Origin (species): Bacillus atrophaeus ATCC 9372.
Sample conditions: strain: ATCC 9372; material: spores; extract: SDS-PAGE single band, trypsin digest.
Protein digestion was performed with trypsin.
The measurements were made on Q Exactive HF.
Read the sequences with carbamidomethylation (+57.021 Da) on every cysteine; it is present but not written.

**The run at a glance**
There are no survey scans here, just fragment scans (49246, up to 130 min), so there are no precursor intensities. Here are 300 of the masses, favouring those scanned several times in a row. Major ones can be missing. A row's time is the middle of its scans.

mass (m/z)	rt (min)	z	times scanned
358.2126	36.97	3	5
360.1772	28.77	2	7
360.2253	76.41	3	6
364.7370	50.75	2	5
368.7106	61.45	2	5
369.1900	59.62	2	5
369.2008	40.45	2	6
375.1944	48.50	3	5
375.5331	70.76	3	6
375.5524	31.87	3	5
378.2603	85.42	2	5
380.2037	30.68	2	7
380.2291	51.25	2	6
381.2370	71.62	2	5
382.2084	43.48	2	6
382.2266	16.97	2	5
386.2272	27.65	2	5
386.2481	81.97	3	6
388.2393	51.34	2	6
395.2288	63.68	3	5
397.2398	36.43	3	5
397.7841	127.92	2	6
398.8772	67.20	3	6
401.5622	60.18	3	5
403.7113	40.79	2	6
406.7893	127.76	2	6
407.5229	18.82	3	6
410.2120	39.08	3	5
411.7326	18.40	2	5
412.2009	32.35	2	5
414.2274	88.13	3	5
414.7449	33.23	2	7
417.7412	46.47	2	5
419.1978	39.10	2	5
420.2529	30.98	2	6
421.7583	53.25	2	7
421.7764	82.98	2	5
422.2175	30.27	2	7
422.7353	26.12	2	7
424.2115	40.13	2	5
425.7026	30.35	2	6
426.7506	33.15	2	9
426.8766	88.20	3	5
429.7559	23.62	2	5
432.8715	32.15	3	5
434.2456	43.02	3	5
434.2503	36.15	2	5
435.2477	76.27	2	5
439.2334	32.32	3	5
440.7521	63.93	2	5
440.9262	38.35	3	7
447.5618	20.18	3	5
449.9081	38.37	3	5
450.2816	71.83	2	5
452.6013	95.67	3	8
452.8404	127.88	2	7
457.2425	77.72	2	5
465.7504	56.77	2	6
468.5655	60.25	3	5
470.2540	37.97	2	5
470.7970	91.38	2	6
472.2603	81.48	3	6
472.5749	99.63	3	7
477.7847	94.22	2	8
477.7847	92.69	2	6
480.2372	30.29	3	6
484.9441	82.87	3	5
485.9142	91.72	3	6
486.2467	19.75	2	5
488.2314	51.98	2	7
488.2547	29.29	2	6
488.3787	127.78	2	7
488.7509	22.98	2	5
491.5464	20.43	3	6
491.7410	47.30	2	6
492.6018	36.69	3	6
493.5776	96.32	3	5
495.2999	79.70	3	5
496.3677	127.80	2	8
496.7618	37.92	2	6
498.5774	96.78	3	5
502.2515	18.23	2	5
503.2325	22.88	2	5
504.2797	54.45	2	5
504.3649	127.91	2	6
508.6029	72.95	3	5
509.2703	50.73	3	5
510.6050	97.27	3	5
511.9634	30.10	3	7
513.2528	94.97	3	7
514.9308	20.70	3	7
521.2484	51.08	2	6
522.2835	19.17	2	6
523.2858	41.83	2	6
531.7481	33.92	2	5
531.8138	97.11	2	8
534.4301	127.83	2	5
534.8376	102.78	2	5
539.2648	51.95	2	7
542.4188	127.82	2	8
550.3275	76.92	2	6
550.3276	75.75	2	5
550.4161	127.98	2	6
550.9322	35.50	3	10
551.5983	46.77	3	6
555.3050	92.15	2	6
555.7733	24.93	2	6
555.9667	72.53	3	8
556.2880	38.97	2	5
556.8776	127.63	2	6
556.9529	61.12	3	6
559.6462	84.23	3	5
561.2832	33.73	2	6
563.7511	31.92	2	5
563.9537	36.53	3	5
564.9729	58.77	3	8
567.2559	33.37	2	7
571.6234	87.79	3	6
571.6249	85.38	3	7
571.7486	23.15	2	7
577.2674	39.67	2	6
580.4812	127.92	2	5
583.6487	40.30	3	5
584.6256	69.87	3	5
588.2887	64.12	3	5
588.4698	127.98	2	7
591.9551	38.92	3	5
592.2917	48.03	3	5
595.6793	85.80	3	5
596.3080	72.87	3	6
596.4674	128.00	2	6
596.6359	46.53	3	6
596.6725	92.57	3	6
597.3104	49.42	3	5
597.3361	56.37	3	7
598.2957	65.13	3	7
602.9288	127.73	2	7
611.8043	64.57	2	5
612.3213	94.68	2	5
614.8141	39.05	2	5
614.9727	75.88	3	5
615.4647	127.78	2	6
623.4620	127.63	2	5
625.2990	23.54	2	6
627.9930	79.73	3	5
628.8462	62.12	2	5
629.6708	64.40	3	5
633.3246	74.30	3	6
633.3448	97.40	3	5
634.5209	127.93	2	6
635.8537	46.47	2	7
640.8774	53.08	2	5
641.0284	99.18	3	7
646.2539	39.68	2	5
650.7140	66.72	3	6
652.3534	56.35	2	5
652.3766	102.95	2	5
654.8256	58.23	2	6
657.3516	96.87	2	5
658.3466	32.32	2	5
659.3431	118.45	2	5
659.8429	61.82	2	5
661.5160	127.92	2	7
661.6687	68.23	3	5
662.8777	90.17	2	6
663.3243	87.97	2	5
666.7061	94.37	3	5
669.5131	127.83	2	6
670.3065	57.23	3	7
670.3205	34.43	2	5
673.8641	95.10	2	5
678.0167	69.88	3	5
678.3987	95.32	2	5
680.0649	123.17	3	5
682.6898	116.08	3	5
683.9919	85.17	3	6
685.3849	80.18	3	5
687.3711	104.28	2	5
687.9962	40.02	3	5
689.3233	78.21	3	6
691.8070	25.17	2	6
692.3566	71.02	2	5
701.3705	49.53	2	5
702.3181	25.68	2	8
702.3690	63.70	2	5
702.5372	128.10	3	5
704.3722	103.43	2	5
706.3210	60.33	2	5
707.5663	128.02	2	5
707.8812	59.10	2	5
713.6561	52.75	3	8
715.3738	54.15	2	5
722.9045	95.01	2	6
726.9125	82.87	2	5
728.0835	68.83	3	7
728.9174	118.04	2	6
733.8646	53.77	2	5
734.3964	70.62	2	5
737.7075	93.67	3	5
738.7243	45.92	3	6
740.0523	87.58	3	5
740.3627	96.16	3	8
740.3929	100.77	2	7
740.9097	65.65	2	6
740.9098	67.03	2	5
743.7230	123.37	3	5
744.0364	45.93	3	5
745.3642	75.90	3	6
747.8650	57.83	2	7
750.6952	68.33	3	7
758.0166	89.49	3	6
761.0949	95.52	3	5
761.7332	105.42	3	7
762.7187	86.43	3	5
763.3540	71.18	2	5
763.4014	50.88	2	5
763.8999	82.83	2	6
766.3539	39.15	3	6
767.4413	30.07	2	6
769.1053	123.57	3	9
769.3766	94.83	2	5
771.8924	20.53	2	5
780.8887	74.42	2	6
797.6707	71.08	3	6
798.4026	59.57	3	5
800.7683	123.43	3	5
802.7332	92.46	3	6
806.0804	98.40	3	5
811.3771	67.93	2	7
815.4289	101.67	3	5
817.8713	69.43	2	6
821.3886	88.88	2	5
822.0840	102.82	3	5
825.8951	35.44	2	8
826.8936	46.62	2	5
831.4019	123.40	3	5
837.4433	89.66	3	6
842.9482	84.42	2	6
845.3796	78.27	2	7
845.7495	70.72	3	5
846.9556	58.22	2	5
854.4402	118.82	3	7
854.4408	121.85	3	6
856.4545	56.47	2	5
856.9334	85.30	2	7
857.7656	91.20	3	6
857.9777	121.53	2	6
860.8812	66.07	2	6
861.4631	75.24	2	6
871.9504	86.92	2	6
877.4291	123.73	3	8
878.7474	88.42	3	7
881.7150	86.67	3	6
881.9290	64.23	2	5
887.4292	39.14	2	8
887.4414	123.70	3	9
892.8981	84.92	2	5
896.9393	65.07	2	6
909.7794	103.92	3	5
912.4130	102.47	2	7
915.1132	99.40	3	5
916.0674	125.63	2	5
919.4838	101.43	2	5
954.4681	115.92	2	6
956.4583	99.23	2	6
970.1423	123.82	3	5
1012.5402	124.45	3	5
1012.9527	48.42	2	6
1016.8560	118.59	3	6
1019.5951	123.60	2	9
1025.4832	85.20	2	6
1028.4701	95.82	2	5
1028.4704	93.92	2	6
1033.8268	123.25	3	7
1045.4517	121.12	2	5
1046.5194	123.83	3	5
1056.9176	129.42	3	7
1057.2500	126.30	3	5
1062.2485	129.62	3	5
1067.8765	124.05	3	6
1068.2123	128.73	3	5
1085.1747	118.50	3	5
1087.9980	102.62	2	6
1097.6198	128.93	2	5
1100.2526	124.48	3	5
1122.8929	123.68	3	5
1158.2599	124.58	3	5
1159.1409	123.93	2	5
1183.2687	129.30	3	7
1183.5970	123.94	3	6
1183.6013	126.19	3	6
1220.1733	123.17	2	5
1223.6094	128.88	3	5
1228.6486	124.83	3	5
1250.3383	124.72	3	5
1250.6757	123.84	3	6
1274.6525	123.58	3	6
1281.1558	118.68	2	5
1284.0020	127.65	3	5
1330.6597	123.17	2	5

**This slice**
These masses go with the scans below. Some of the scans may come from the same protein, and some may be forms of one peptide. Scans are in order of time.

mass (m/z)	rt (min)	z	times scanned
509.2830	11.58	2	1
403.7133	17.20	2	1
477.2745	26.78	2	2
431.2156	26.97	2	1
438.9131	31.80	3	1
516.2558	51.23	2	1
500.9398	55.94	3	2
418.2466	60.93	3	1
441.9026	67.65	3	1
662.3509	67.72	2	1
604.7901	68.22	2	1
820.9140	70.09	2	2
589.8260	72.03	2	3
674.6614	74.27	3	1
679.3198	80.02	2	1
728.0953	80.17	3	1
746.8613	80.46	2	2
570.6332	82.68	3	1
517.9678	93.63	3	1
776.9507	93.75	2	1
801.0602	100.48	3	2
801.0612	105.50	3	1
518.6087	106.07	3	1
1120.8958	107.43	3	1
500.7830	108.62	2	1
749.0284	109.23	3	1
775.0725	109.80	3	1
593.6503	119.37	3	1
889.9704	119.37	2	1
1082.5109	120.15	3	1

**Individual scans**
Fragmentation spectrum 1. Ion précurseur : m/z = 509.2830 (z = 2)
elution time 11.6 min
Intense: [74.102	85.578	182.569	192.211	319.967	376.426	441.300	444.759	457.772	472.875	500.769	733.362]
Plausible peptides:
1. RKPQFRGE [0.60]
Fragment assignments:
* 500.77 = parent-NH3²⁺
* 733.36 = y6

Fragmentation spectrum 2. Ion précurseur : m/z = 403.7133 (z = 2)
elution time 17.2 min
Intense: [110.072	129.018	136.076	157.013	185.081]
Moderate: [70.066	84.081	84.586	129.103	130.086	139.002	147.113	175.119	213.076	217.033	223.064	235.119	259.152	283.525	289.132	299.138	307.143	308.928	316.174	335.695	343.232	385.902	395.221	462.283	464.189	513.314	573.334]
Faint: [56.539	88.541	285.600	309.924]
Plausible peptides: not identified

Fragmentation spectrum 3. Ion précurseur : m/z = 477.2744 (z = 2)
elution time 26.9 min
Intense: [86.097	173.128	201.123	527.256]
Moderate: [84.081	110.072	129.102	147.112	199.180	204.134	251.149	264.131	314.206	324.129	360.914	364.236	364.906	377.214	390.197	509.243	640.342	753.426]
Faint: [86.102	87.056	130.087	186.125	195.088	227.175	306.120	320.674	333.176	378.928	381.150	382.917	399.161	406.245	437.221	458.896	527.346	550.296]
Plausible peptides:
1. SIIIHGEGK [0.99]
Fragment assignments:
* 84.08 = Imm-K-NH3
* 86.10 = Imm-L/I
* 110.07 = Imm-H
* 129.10 = y1-H2O
* 130.09 = y1-NH3
* 147.11 = y1
* 173.13 = a2
* 186.13 = y2-H2O
* 195.09 = internal HG
* 199.18 = internal II-CO
* 201.12 = b2
* 204.13 = y2
* 227.18 = internal II
* 251.15 = internal IH
* 264.13 = y5²⁺
* 306.12 = internal HGE-H2O
* 314.21 = b3
* 320.67 = y6²⁺
* 324.13 = internal HGE
* 333.18 = y3
* 364.24 = internal IIH
* 377.21 = y7²⁺
* 381.15 = internal HGEG
* 390.20 = y4
* 509.24 = y5-H2O
* 527.26 = y5
* 640.34 = y6
* 753.43 = y7

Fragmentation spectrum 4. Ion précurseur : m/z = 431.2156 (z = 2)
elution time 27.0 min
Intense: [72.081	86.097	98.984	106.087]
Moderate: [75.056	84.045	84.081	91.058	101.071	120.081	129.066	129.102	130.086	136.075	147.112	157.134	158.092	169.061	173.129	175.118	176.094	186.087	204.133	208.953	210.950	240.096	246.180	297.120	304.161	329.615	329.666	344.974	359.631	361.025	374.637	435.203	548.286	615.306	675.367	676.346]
Plausible peptides:
1. GQQLMER [0.99]
Fragment assignments:
* 84.05 = Imm-E-H2O
* 86.10 = Imm-L/I
* 101.07 = Imm-Q
* 158.09 = a2
* 169.06 = b2-NH3
* 175.12 = y1
* 186.09 = b2
* 297.12 = b3-NH3
* 304.16 = y2
* 329.67 = y5-H2O²⁺
* 435.20 = y3
* 548.29 = y4
* 676.35 = y5

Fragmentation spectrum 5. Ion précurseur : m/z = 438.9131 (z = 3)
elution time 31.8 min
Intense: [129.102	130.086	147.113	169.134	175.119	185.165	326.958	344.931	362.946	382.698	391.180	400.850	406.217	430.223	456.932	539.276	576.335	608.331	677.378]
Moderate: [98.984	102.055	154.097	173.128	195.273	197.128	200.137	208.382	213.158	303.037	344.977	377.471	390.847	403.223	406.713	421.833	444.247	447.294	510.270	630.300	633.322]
Plausible peptides:
1. VPVDQVTETAKK [0.99]
Fragment assignments:
* 102.06 = Imm-E
* 129.10 = y1-H2O
* 130.09 = y1-NH3
* 147.11 = y1
* 169.13 = a2
* 197.13 = b2
* 444.25 = y8-NH3²⁺
* 447.29 = y4
* 510.27 = y9²⁺
* 539.28 = b5
* 576.34 = y5
* 608.33 = y11²⁺
* 677.38 = y6

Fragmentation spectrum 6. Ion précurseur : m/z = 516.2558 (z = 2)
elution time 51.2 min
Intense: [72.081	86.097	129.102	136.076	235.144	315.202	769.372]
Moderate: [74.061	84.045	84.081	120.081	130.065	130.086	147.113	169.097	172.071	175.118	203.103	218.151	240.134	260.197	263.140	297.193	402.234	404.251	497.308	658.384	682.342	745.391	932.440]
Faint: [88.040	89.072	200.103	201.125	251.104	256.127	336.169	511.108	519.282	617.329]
Plausible peptides:
1. VYSYDGSLK [0.99]
Fragment assignments:
* 72.08 = Imm-V
* 84.08 = Imm-K-NH3
* 86.10 = Imm-L/I
* 88.04 = Imm-D
* 129.10 = y1-H2O
* 130.09 = y1-NH3
* 136.08 = Imm-Y
* 147.11 = y1
* 201.13 = internal SL
* 235.14 = a2
* 251.10 = internal YS
* 260.20 = y2
* 263.14 = b2
* 404.25 = y4
* 519.28 = y5
* 682.34 = y6
* 769.37 = y7
* 932.44 = y8

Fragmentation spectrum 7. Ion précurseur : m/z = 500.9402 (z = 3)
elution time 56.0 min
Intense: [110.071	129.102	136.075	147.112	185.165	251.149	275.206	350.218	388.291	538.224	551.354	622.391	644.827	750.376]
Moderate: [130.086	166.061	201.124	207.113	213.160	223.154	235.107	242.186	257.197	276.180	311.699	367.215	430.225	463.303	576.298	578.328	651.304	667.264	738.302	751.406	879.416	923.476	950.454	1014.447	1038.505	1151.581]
Plausible peptides:
1. VLHLDGDEAYLKK [0.99]
Fragment assignments:
* 110.07 = Imm-H
* 129.10 = y1-H2O
* 130.09 = y1-NH3
* 136.08 = Imm-Y
* 147.11 = y1
* 185.17 = a2
* 207.11 = internal AY-CO
* 213.16 = b2
* 223.15 = internal LH-CO
* 235.11 = internal AY
* 242.19 = internal LK
* 251.15 = internal LH
* 257.20 = y2-H2O
* 275.21 = y2
* 276.18 = y4²⁺
* 311.70 = y5²⁺
* 350.22 = b3
* 367.22 = y6-H2O²⁺
* 388.29 = y3
* 430.23 = y11³⁺
* 463.30 = b4
* 551.35 = y4
* 576.30 = y10²⁺
* 578.33 = b5
* 622.39 = y5
* 644.83 = y11²⁺
* 750.38 = b7
* 879.42 = b8
* 923.48 = y8
* 950.45 = b9
* 1038.51 = y9
* 1151.58 = y10

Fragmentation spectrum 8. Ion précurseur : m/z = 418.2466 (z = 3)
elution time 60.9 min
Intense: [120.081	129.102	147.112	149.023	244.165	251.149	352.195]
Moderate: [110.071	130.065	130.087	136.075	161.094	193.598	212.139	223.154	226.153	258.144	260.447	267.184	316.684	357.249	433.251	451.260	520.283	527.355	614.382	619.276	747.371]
Plausible peptides:
1. HITVSTSGIIPK [0.99]
Fragment assignments:
* 110.07 = Imm-H
* 129.10 = y1-H2O
* 130.09 = y1-NH3
* 147.11 = y1
* 223.15 = a2
* 226.15 = y2-H2O
* 244.17 = y2
* 251.15 = b2
* 258.14 = internal SGI
* 352.20 = b3
* 357.25 = y3
* 433.25 = b4-H2O
* 451.26 = b4
* 520.28 = b5-H2O
* 527.36 = y5
* 614.38 = y6

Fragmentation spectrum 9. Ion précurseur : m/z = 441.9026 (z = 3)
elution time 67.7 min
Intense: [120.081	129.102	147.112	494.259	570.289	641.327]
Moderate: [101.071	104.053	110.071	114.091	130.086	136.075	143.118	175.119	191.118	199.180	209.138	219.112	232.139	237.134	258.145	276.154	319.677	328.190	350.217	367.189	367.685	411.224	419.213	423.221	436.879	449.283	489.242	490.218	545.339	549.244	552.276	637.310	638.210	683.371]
Plausible peptides:
1. TPKDQIFAFEK [0.99]
Fragment assignments:
* 101.07 = Imm-Q
* 120.08 = Imm-F
* 129.10 = y1-H2O
* 130.09 = y1-NH3
* 147.11 = y1
* 191.12 = internal FA-CO
* 219.11 = internal FA
* 258.15 = y2-H2O
* 276.15 = y2
* 423.22 = y3
* 494.26 = y4
* 552.28 = b5-H2O
* 570.29 = b5
* 641.33 = y5
* 683.37 = b6

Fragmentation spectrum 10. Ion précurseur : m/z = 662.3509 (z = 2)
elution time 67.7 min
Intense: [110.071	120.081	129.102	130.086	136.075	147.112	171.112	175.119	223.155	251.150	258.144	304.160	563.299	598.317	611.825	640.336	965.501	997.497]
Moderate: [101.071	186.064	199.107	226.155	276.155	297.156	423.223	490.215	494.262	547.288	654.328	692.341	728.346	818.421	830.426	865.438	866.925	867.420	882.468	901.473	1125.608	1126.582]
The same neutral mass as scan 9, in a different charge state and at about the same time. Recurring here: scan 9's y1, y2, y3 and y4.
Plausible peptides:
1. TPKDQIFAFEK [0.99]
Fragment assignments:
* 101.07 = Imm-Q
* 120.08 = Imm-F
* 129.10 = y1-H2O
* 130.09 = y1-NH3
* 147.11 = y1
* 171.11 = a2
* 199.11 = b2
* 226.16 = internal PK
* 258.14 = y2-H2O
* 276.16 = y2
* 423.22 = y3
* 494.26 = y4
* 563.30 = y9²⁺
* 611.83 = y10²⁺
* 865.44 = y7-NH3
* 882.47 = y7
* 901.47 = b8
* 997.50 = y8

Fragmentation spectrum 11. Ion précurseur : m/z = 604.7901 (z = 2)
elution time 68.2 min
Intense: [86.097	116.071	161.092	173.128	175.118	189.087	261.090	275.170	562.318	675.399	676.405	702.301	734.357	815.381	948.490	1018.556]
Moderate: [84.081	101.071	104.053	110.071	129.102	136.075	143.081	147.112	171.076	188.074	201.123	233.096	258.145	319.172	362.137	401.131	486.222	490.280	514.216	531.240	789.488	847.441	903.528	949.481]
Plausible peptides:
1. METLQTWSGR [0.99]
Fragment assignments:
* 86.10 = Imm-L/I
* 101.07 = Imm-Q
* 104.05 = Imm-M
* 175.12 = y1
* 233.10 = a2
* 261.09 = b2
* 319.17 = y3
* 362.14 = b3
* 734.36 = y6
* 847.44 = y7
* 948.49 = y8

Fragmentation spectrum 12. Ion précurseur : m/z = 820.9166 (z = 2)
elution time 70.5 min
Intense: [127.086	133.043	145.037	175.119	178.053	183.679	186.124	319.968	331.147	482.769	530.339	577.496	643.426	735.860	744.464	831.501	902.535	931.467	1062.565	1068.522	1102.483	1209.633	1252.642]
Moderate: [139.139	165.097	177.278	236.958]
Plausible peptides:
1. IGCTFCASTLGGLKR [0.99]
Fragment assignments:
* 133.04 = Imm-C(cam)
* 175.12 = y1
* 331.15 = b3
* 530.34 = y5
* 643.43 = y6
* 735.86 = y13²⁺
* 744.46 = y7
* 831.50 = y8
* 902.54 = y9
* 1062.57 = y10
* 1209.63 = y11

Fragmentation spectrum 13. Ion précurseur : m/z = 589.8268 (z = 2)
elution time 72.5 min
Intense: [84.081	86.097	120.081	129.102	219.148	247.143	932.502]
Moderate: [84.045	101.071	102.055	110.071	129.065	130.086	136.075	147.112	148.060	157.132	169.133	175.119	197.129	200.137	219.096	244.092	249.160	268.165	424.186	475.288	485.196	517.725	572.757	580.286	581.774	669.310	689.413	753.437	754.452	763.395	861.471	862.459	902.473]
Plausible peptides:
1. FVAGDTIASAVK [0.90]
Fragment assignments:
* 84.08 = Imm-K-NH3
* 86.10 = Imm-L/I
* 101.07 = internal AG-CO
* 120.08 = Imm-F
* 129.07 = internal AG
* 129.10 = y1-H2O
* 130.09 = y1-NH3
* 147.11 = y1
* 219.15 = a2
* 244.09 = internal AGD
* 247.14 = b2
* 475.29 = y5
* 689.41 = y7
* 861.47 = y9
* 932.50 = y10

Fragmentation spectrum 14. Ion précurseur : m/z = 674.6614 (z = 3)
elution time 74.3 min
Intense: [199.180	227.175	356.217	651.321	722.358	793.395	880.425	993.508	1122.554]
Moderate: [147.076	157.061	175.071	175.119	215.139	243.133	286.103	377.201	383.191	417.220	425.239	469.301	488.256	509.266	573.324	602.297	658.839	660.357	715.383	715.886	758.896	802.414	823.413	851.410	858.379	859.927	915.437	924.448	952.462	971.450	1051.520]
Plausible peptides:
1. SSEDSSLLADRGQQLMER [0.90]
Fragment assignments:
* 147.08 = a2
* 157.06 = b2-H2O
* 175.07 = b2
* 175.12 = y1
* 286.10 = b3-H2O
* 509.27 = y8²⁺
* 602.30 = y10²⁺
* 658.84 = y11²⁺
* 715.38 = y12²⁺
* 715.89 = y12²⁺ 13C
* 758.90 = y13²⁺
* 802.41 = y14²⁺
* 851.41 = y15-NH3²⁺
* 859.93 = y15²⁺
* 924.45 = y16²⁺

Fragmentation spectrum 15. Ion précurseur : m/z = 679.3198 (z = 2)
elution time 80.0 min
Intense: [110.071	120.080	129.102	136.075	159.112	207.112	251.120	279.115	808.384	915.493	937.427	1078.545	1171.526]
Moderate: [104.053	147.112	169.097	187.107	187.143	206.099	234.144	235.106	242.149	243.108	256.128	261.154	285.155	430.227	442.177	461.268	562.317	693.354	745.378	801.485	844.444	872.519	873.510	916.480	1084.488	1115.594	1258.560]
Plausible peptides:
1. VSSFEDMTNLSK [0.99]
Fragment assignments:
* 104.05 = Imm-M
* 120.08 = Imm-F
* 129.10 = y1-H2O
* 147.11 = y1
* 159.11 = a2
* 169.10 = b2-H2O
* 187.11 = b2
* 234.14 = y2
* 256.13 = b3-H2O
* 461.27 = y4
* 562.32 = y5
* 693.35 = y6
* 808.38 = y7
* 937.43 = y8
* 1084.49 = y9
* 1171.53 = y10
* 1258.56 = y11

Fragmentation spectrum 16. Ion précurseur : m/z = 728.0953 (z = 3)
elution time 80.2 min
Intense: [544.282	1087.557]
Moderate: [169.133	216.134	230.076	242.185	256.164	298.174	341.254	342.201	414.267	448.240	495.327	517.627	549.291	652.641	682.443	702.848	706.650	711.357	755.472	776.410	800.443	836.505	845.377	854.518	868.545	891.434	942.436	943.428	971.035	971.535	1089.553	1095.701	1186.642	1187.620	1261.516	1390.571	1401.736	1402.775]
Plausible peptides:
1. LKVEIVVSKVPVDQVTETAK [0.99]
Fragment assignments:
* 216.13 = internal SK
* 242.19 = b2
* 341.25 = b3
* 342.20 = internal VEI
* 414.27 = internal VVSK
* 448.24 = y4
* 544.28 = y10²⁺
* 549.29 = y5
* 682.44 = b6
* 776.41 = y7
* 800.44 = y15²⁺
* 868.55 = b8
* 891.43 = y8
* 971.04 = y18²⁺
* 971.54 = y18²⁺ 13C
* 1087.56 = y10
* 1095.70 = b10
* 1186.64 = y11
* 1401.74 = y13

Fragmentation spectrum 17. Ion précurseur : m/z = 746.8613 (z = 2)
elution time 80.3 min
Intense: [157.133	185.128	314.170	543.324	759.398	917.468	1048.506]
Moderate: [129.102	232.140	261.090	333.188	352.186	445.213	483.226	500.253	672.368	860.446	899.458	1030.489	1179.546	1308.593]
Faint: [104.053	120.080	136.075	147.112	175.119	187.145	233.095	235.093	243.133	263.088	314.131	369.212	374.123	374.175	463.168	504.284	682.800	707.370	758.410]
Plausible peptides:
1. ALEMMGTSEPITGR [0.99]
Fragment assignments:
* 104.05 = Imm-M
* 157.13 = a2
* 175.12 = y1
* 185.13 = b2
* 232.14 = y2
* 233.10 = internal EM-CO
* 235.09 = internal MM-CO
* 243.13 = internal LE
* 261.09 = internal EM
* 263.09 = internal MM
* 314.17 = b3
* 333.19 = y3
* 369.21 = internal PITG
* 374.18 = internal LEM
* 445.21 = b4
* 543.32 = y5
* 672.37 = y6
* 759.40 = y7
* 860.45 = y8
* 899.46 = y9-H2O
* 917.47 = y9
* 1030.49 = y10-H2O
* 1048.51 = y10
* 1179.55 = y11
* 1308.59 = y12

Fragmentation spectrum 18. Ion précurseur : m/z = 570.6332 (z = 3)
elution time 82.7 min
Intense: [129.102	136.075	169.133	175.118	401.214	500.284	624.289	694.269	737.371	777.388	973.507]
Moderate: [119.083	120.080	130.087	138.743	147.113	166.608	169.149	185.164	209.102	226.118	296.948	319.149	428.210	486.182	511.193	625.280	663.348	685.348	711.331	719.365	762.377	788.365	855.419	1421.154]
Plausible peptides:
1. CHVNLIPVNYVPER [0.99]
Fragment assignments:
* 136.08 = Imm-Y
* 175.12 = y1
* 401.21 = y3
* 500.28 = y4
* 624.29 = b5
* 663.35 = y5
* 719.37 = b6-H2O
* 737.37 = b6
* 777.39 = y6
* 973.51 = y8

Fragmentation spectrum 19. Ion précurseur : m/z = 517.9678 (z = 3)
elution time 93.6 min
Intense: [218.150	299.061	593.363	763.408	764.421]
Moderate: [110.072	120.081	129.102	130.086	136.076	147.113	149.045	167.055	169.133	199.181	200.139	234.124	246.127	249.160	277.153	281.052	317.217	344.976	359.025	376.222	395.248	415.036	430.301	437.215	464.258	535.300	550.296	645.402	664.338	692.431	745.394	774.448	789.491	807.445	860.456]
Plausible peptides:
1. VNIHALDPVYIVAK [0.99]
Fragment assignments:
* 110.07 = Imm-H
* 129.10 = y1-H2O
* 130.09 = y1-NH3
* 136.08 = Imm-Y
* 147.11 = y1
* 200.14 = y2-H2O
* 218.15 = y2
* 317.22 = y3
* 376.22 = internal VYI
* 395.25 = y7²⁺
* 430.30 = y4
* 437.22 = internal HALD
* 464.26 = b4
* 535.30 = b5
* 593.36 = y5
* 692.43 = y6
* 745.39 = b7-H2O
* 763.41 = b7
* 789.49 = y7
* 860.46 = b8

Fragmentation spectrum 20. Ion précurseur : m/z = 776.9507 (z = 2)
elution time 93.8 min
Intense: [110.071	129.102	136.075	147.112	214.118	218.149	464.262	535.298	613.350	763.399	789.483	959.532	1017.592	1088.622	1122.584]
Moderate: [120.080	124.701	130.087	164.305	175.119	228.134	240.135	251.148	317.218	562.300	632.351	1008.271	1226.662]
Plausible peptides:
1. VNIHALDPVYIVAK via the M+1 peak [0.99]
Fragment assignments:
* 110.07 = Imm-H
* 129.10 = y1-H2O
* 130.09 = y1-NH3
* 136.08 = Imm-Y
* 147.11 = y1
* 214.12 = b2
* 218.15 = y2
* 228.13 = internal NI
* 251.15 = internal IH
* 317.22 = y3
* 464.26 = b4
* 535.30 = b5
* 613.35 = y11²⁺
* 763.40 = b7
* 789.48 = y7
* 959.53 = b9
* 1017.59 = y9
* 1088.62 = y10
* 1122.58 = b10

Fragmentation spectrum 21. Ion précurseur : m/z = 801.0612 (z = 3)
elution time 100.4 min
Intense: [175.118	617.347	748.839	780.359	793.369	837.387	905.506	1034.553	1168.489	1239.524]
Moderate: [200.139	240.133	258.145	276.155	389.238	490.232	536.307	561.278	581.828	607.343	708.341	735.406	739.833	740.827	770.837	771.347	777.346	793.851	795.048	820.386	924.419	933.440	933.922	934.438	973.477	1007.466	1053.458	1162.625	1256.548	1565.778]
Plausible peptides:
1. RFGEAFESEDAKEGIQAFLEK [0.99]
Fragment assignments:
* 200.14 = internal AK
* 258.15 = y2-H2O
* 276.16 = y2
* 389.24 = y3
* 536.31 = y4
* 561.28 = b5
* 581.83 = y10²⁺
* 607.34 = y5
* 617.35 = y11²⁺
* 708.34 = b6
* 735.41 = y6
* 739.83 = b13-H2O²⁺
* 748.84 = b13²⁺
* 777.35 = b14²⁺
* 795.05 = parent-H2O³⁺
* 837.39 = b7
* 905.51 = y8
* 924.42 = b8
* 933.44 = b17²⁺
* 1034.55 = y9
* 1053.46 = b9
* 1168.49 = b10
* 1239.52 = b11

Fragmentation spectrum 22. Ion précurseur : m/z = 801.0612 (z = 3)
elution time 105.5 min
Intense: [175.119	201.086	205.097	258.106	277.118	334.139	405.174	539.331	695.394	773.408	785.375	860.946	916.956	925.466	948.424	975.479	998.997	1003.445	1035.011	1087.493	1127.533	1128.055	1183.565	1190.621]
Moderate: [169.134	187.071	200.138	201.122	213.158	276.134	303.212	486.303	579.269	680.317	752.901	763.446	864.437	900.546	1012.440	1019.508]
Plausible peptides:
1. FGEAFESEDAKEGIQAFLEKR [0.99]
Fragment assignments:
* 175.12 = y1
* 187.07 = internal GE
* 200.14 = internal AK
* 201.09 = internal EA
* 205.10 = b2
* 258.11 = internal GEA
* 277.12 = internal FE
* 303.21 = y2
* 334.14 = b3
* 405.17 = b4
* 695.39 = y12²⁺
* 752.90 = y13²⁺
* 763.45 = y6
* 860.95 = y15²⁺
* 916.96 = y16-NH3²⁺
* 925.47 = y16²⁺
* 999.00 = y17²⁺

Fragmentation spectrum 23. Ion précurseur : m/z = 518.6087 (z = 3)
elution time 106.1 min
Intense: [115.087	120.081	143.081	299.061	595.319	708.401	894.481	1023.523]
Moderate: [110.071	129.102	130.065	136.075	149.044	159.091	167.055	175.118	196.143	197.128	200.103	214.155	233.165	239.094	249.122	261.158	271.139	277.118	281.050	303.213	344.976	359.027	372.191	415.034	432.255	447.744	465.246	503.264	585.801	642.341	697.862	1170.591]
Plausible peptides:
1. AAQIFEWLYEKR [0.99]
Fragment assignments:
* 115.09 = a2
* 120.08 = Imm-F
* 136.08 = Imm-Y
* 143.08 = b2
* 159.09 = Imm-W
* 175.12 = y1
* 200.10 = internal AQ
* 233.17 = internal IF-CO
* 249.12 = internal FE-CO
* 261.16 = internal IF
* 271.14 = b3
* 277.12 = internal FE
* 303.21 = y2
* 432.26 = y3
* 447.74 = y6²⁺
* 503.26 = y7-H2O²⁺
* 585.80 = y8²⁺
* 595.32 = y4
* 642.34 = y9²⁺
* 697.86 = y10-NH3²⁺
* 708.40 = y5
* 894.48 = y6
* 1023.52 = y7
* 1170.59 = y8

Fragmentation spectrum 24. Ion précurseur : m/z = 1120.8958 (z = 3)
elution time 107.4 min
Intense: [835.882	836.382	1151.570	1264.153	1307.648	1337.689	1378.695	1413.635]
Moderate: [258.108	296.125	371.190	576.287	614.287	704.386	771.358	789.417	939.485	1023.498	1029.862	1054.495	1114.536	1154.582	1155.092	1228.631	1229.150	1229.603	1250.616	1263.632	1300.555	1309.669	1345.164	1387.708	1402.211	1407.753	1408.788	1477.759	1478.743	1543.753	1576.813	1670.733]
Plausible peptides: no peptide assigned

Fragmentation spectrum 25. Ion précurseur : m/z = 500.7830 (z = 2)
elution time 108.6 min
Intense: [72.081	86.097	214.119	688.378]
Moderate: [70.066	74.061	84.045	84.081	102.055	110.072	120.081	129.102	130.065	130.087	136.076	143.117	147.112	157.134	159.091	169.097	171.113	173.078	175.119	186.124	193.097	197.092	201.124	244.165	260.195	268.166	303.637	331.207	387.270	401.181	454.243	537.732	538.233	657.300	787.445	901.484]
Plausible peptides:
1. VNVWDVLR [0.99]
Fragment assignments:
* 72.08 = Imm-V
* 86.10 = Imm-L/I
* 159.09 = Imm-W
* 175.12 = y1
* 186.12 = a2
* 197.09 = b2-NH3
* 214.12 = b2
* 387.27 = y3
* 401.18 = internal VWD
* 688.38 = y5
* 787.45 = y6
* 901.48 = y7

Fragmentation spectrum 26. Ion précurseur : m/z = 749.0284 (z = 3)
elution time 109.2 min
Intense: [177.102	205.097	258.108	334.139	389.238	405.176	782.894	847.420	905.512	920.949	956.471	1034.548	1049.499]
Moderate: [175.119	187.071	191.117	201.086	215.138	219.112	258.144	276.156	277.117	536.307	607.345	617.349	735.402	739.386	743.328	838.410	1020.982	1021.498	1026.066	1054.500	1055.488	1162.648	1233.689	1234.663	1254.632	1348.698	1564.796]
Relative to scan 21, the neutral mass is about 156.10 Da lighter. The peaks in common include that scan's y2, y3, y4, y5, y6, y8, y9 and y11²⁺. Shifted by that mass: that scan's b5 to 405.18 (b4 here).
Plausible peptides:
1. FGEAFESEDAKEGIQAFLEK [0.99]
Fragment assignments:
* 177.10 = a2
* 187.07 = internal GE
* 191.12 = internal AF-CO
* 201.09 = internal EA
* 205.10 = b2
* 219.11 = internal AF
* 258.11 = internal GEA
* 258.14 = y2-H2O
* 276.16 = y2
* 277.12 = internal FE
* 334.14 = b3
* 389.24 = y3
* 405.18 = b4
* 536.31 = y4
* 607.35 = y5
* 617.35 = y11²⁺
* 735.40 = y6
* 739.39 = y13²⁺
* 782.89 = y14²⁺
* 838.41 = y15-H2O²⁺
* 847.42 = y15²⁺
* 905.51 = y8
* 920.95 = y16²⁺
* 956.47 = y17²⁺
* 1020.98 = y18²⁺
* 1034.55 = y9
* 1049.50 = y19²⁺
* 1162.65 = y10
* 1233.69 = y11
* 1348.70 = y12
* 1564.80 = y14

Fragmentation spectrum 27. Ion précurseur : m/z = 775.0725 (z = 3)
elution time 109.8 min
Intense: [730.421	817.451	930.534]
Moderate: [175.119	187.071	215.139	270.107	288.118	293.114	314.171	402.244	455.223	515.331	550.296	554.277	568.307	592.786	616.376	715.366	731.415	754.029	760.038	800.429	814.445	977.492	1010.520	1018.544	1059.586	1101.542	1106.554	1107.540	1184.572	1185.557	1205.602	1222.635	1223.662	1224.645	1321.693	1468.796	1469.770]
Plausible peptides:
1. TGEPGDGKIFVYEISNTINIR [0.99]
Fragment assignments:
* 175.12 = y1
* 187.07 = internal GE
* 215.14 = internal TI
* 270.11 = b3-H2O
* 288.12 = b3
* 293.11 = internal YE
* 402.24 = y3
* 455.22 = internal PGDGK
* 515.33 = y4
* 568.31 = internal PGDGKI
* 616.38 = y5
* 730.42 = y6
* 800.43 = y7-NH3
* 817.45 = y7
* 930.53 = y8
* 1018.54 = y18²⁺
* 1059.59 = y9
* 1101.54 = b11
* 1205.60 = y10-NH3
* 1222.64 = y10
* 1321.69 = y11
* 1468.80 = y12

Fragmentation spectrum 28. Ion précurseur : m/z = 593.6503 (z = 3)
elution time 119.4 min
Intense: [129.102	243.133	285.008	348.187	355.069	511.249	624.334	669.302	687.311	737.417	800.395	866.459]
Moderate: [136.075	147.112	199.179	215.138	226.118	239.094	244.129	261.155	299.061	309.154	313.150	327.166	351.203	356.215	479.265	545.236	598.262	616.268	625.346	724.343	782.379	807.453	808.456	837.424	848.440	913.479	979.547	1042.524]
Plausible peptides:
1. SPQTMAAIIELLYSNK [0.99]
Fragment assignments:
* 129.10 = y1-H2O
* 136.08 = Imm-Y
* 147.11 = y1
* 215.14 = internal IE-CO
* 226.12 = internal PQ
* 243.13 = internal IE
* 244.13 = y2-NH3
* 261.16 = y2
* 309.15 = internal PQT-H2O
* 313.15 = b3
* 327.17 = internal PQT
* 348.19 = y3
* 356.22 = internal IIE
* 511.25 = y4
* 545.24 = b5
* 598.26 = b6-H2O
* 616.27 = b6
* 624.33 = y5
* 669.30 = b7-H2O
* 687.31 = b7
* 737.42 = y6
* 782.38 = b8-H2O
* 800.40 = b8
* 866.46 = y7
* 913.48 = b9
* 979.55 = y8
* 1042.52 = b10

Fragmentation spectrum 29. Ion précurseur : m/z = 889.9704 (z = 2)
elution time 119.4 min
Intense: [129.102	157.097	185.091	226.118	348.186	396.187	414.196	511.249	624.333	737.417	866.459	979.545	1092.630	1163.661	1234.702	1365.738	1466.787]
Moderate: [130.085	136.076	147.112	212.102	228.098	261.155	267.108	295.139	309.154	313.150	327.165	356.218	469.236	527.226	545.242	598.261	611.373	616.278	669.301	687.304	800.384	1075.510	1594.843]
Same neutral mass as scan 28, at another charge and at about the same time. The peaks in common include that scan's y1, y2, y3, y4, y5, y6, y7 and y8.
Plausible peptides:
1. SPQTMAAIIELLYSNK [0.99]
Fragment assignments:
* 129.10 = y1-H2O
* 130.09 = y1-NH3
* 136.08 = Imm-Y
* 147.11 = y1
* 157.10 = a2
* 185.09 = b2
* 226.12 = internal PQ
* 261.16 = y2
* 295.14 = b3-H2O
* 309.15 = internal PQT-H2O
* 313.15 = b3
* 327.17 = internal PQT
* 348.19 = y3
* 356.22 = internal IIE
* 396.19 = b4-H2O
* 414.20 = b4
* 511.25 = y4
* 527.23 = b5-H2O
* 545.24 = b5
* 598.26 = b6-H2O
* 616.28 = b6
* 624.33 = y5
* 669.30 = b7-H2O
* 687.30 = b7
* 737.42 = y6
* 800.38 = b8
* 866.46 = y7
* 979.55 = y8
* 1092.63 = y9
* 1163.66 = y10
* 1234.70 = y11
* 1365.74 = y12
* 1466.79 = y13
* 1594.84 = y14

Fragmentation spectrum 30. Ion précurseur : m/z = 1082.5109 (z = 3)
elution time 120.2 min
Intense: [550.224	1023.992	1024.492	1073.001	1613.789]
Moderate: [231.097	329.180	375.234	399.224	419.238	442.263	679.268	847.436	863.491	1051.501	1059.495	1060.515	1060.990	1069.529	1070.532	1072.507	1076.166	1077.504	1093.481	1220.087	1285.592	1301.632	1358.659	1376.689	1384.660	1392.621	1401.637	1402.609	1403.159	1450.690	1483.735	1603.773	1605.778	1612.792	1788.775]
Plausible peptides:
1. TEN[+0.9840]PSIYSFELDELQTWLTENGEKPFR via the M+1 peak [0.75]
2. TENPSIYSFELDELQTWLTENGEKPFR via the M+2 peak [0.15]
Fragment assignments (top candidate):
* 231.10 = b2
* 419.24 = y3
* 847.44 = y7
* 1076.17 = parent-H2O³⁺
* 1220.09 = y20²⁺
* 1376.69 = y11

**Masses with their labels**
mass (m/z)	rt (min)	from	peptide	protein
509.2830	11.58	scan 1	RKPQFRGE (uncertain)	Enoyl-CoA hydratase (A0ABM5LZS2), if the peptide is right
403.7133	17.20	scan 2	not assigned	-
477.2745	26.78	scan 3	SIIIHGEGK	Enoyl-CoA hydratase (A0ABM5LZS2)
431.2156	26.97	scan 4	GQQLMER	Enoyl-CoA hydratase (A0ABM5LZS2)
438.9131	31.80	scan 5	VPVDQVTETAKK	Nitrogen-regulated PII-like regulator protein (A0ABM5M1R3)
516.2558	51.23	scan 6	VYSYDGSLK	Enoyl-CoA hydratase (A0ABM5LZS2)
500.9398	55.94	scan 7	VLHLDGDEAYLKK	Sporulation-specific protease (A0ABM5M3F6)
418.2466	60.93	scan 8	HITVSTSGIIPK	rlmN
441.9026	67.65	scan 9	TPKDQIFAFEK	rlmN
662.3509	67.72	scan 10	TPKDQIFAFEK	rlmN
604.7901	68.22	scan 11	METLQTWSGR	Integral inner membrane protein (A0ABM5M0C0)
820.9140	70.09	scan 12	IGCTFCASTLGGLKR	rlmN
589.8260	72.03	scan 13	FVAGDTIASAVK	proline dehydrogenase (A0ABM5M146)
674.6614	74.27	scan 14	SSEDSSLLADRGQQLMER	Enoyl-CoA hydratase (A0ABM5LZS2)
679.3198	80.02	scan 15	VSSFEDMTNLSK	rlmN
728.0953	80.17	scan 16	LKVEIVVSKVPVDQVTETAK	Nitrogen-regulated PII-like regulator protein (A0ABM5M1R3)
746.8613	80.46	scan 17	ALEMMGTSEPITGR	Enoyl-CoA hydratase (A0ABM5LZS2)
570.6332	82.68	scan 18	CHVNLIPVNYVPER	rlmN
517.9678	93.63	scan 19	VNIHALDPVYIVAK	Sporulation-specific protease (A0ABM5M3F6)
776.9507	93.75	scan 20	VNIHALDPVYIVAK via the M+1 peak	Sporulation-specific protease (A0ABM5M3F6)
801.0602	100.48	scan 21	RFGEAFESEDAKEGIQAFLEK	Enoyl-CoA hydratase (A0ABM5LZS2)
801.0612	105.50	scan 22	FGEAFESEDAKEGIQAFLEKR	Enoyl-CoA hydratase (A0ABM5LZS2)
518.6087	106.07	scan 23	AAQIFEWLYEKR	rlmN
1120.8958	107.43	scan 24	not assigned	-
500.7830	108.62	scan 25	VNVWDVLR	Sporulation-specific protease (A0ABM5M3F6)
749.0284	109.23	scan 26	FGEAFESEDAKEGIQAFLEK	Enoyl-CoA hydratase (A0ABM5LZS2)
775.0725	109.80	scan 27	TGEPGDGKIFVYEISNTINIR	Nitrogen-regulated PII-like regulator protein (A0ABM5M1R3)
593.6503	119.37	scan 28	SPQTMAAIIELLYSNK	Enoyl-CoA hydratase (A0ABM5LZS2)
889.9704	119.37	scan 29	SPQTMAAIIELLYSNK	Enoyl-CoA hydratase (A0ABM5LZS2)
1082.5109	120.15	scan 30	TEN[+0.9840]PSIYSFELDELQTWLTENGEKPFR via the M+1 peak (uncertain)	rlmN

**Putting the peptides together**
- Scans 3, 4, 6, 14, 17, 21, 22, 26, 28 and 29: 9 peptides of Enoyl-CoA hydratase (BATR1942_12030, A0ABM5LZS2). These scans cover residues 48-56, 72-89, 155-168, 201-225 and 230-251 of its 258 residues. Scan 1 may belong here too.
- Scans 5, 16 and 27: 3 peptides of Nitrogen-regulated PII-like regulator protein (BATR1942_16175, A0ABM5M1R3). These scans cover residues 63-83 and 87-107 of its 116 residues.
- Scans 7, 19, 20 and 25: 3 peptides of Sporulation-specific protease (BATR1942_18825, A0ABM5M3F6). These scans cover residues 111-123, 233-246 and 256-263 of its 291 residues.
- Scans 8, 9, 10, 12, 15, 18, 23 and 30: 7 peptides of Probable dual-specificity RNA methyltransferase RlmN (rlmN, A0ABN3ZBD7). These scans cover residues 15-65, 128-142, 204-215, 299-312 and 317-327 of its 363 residues.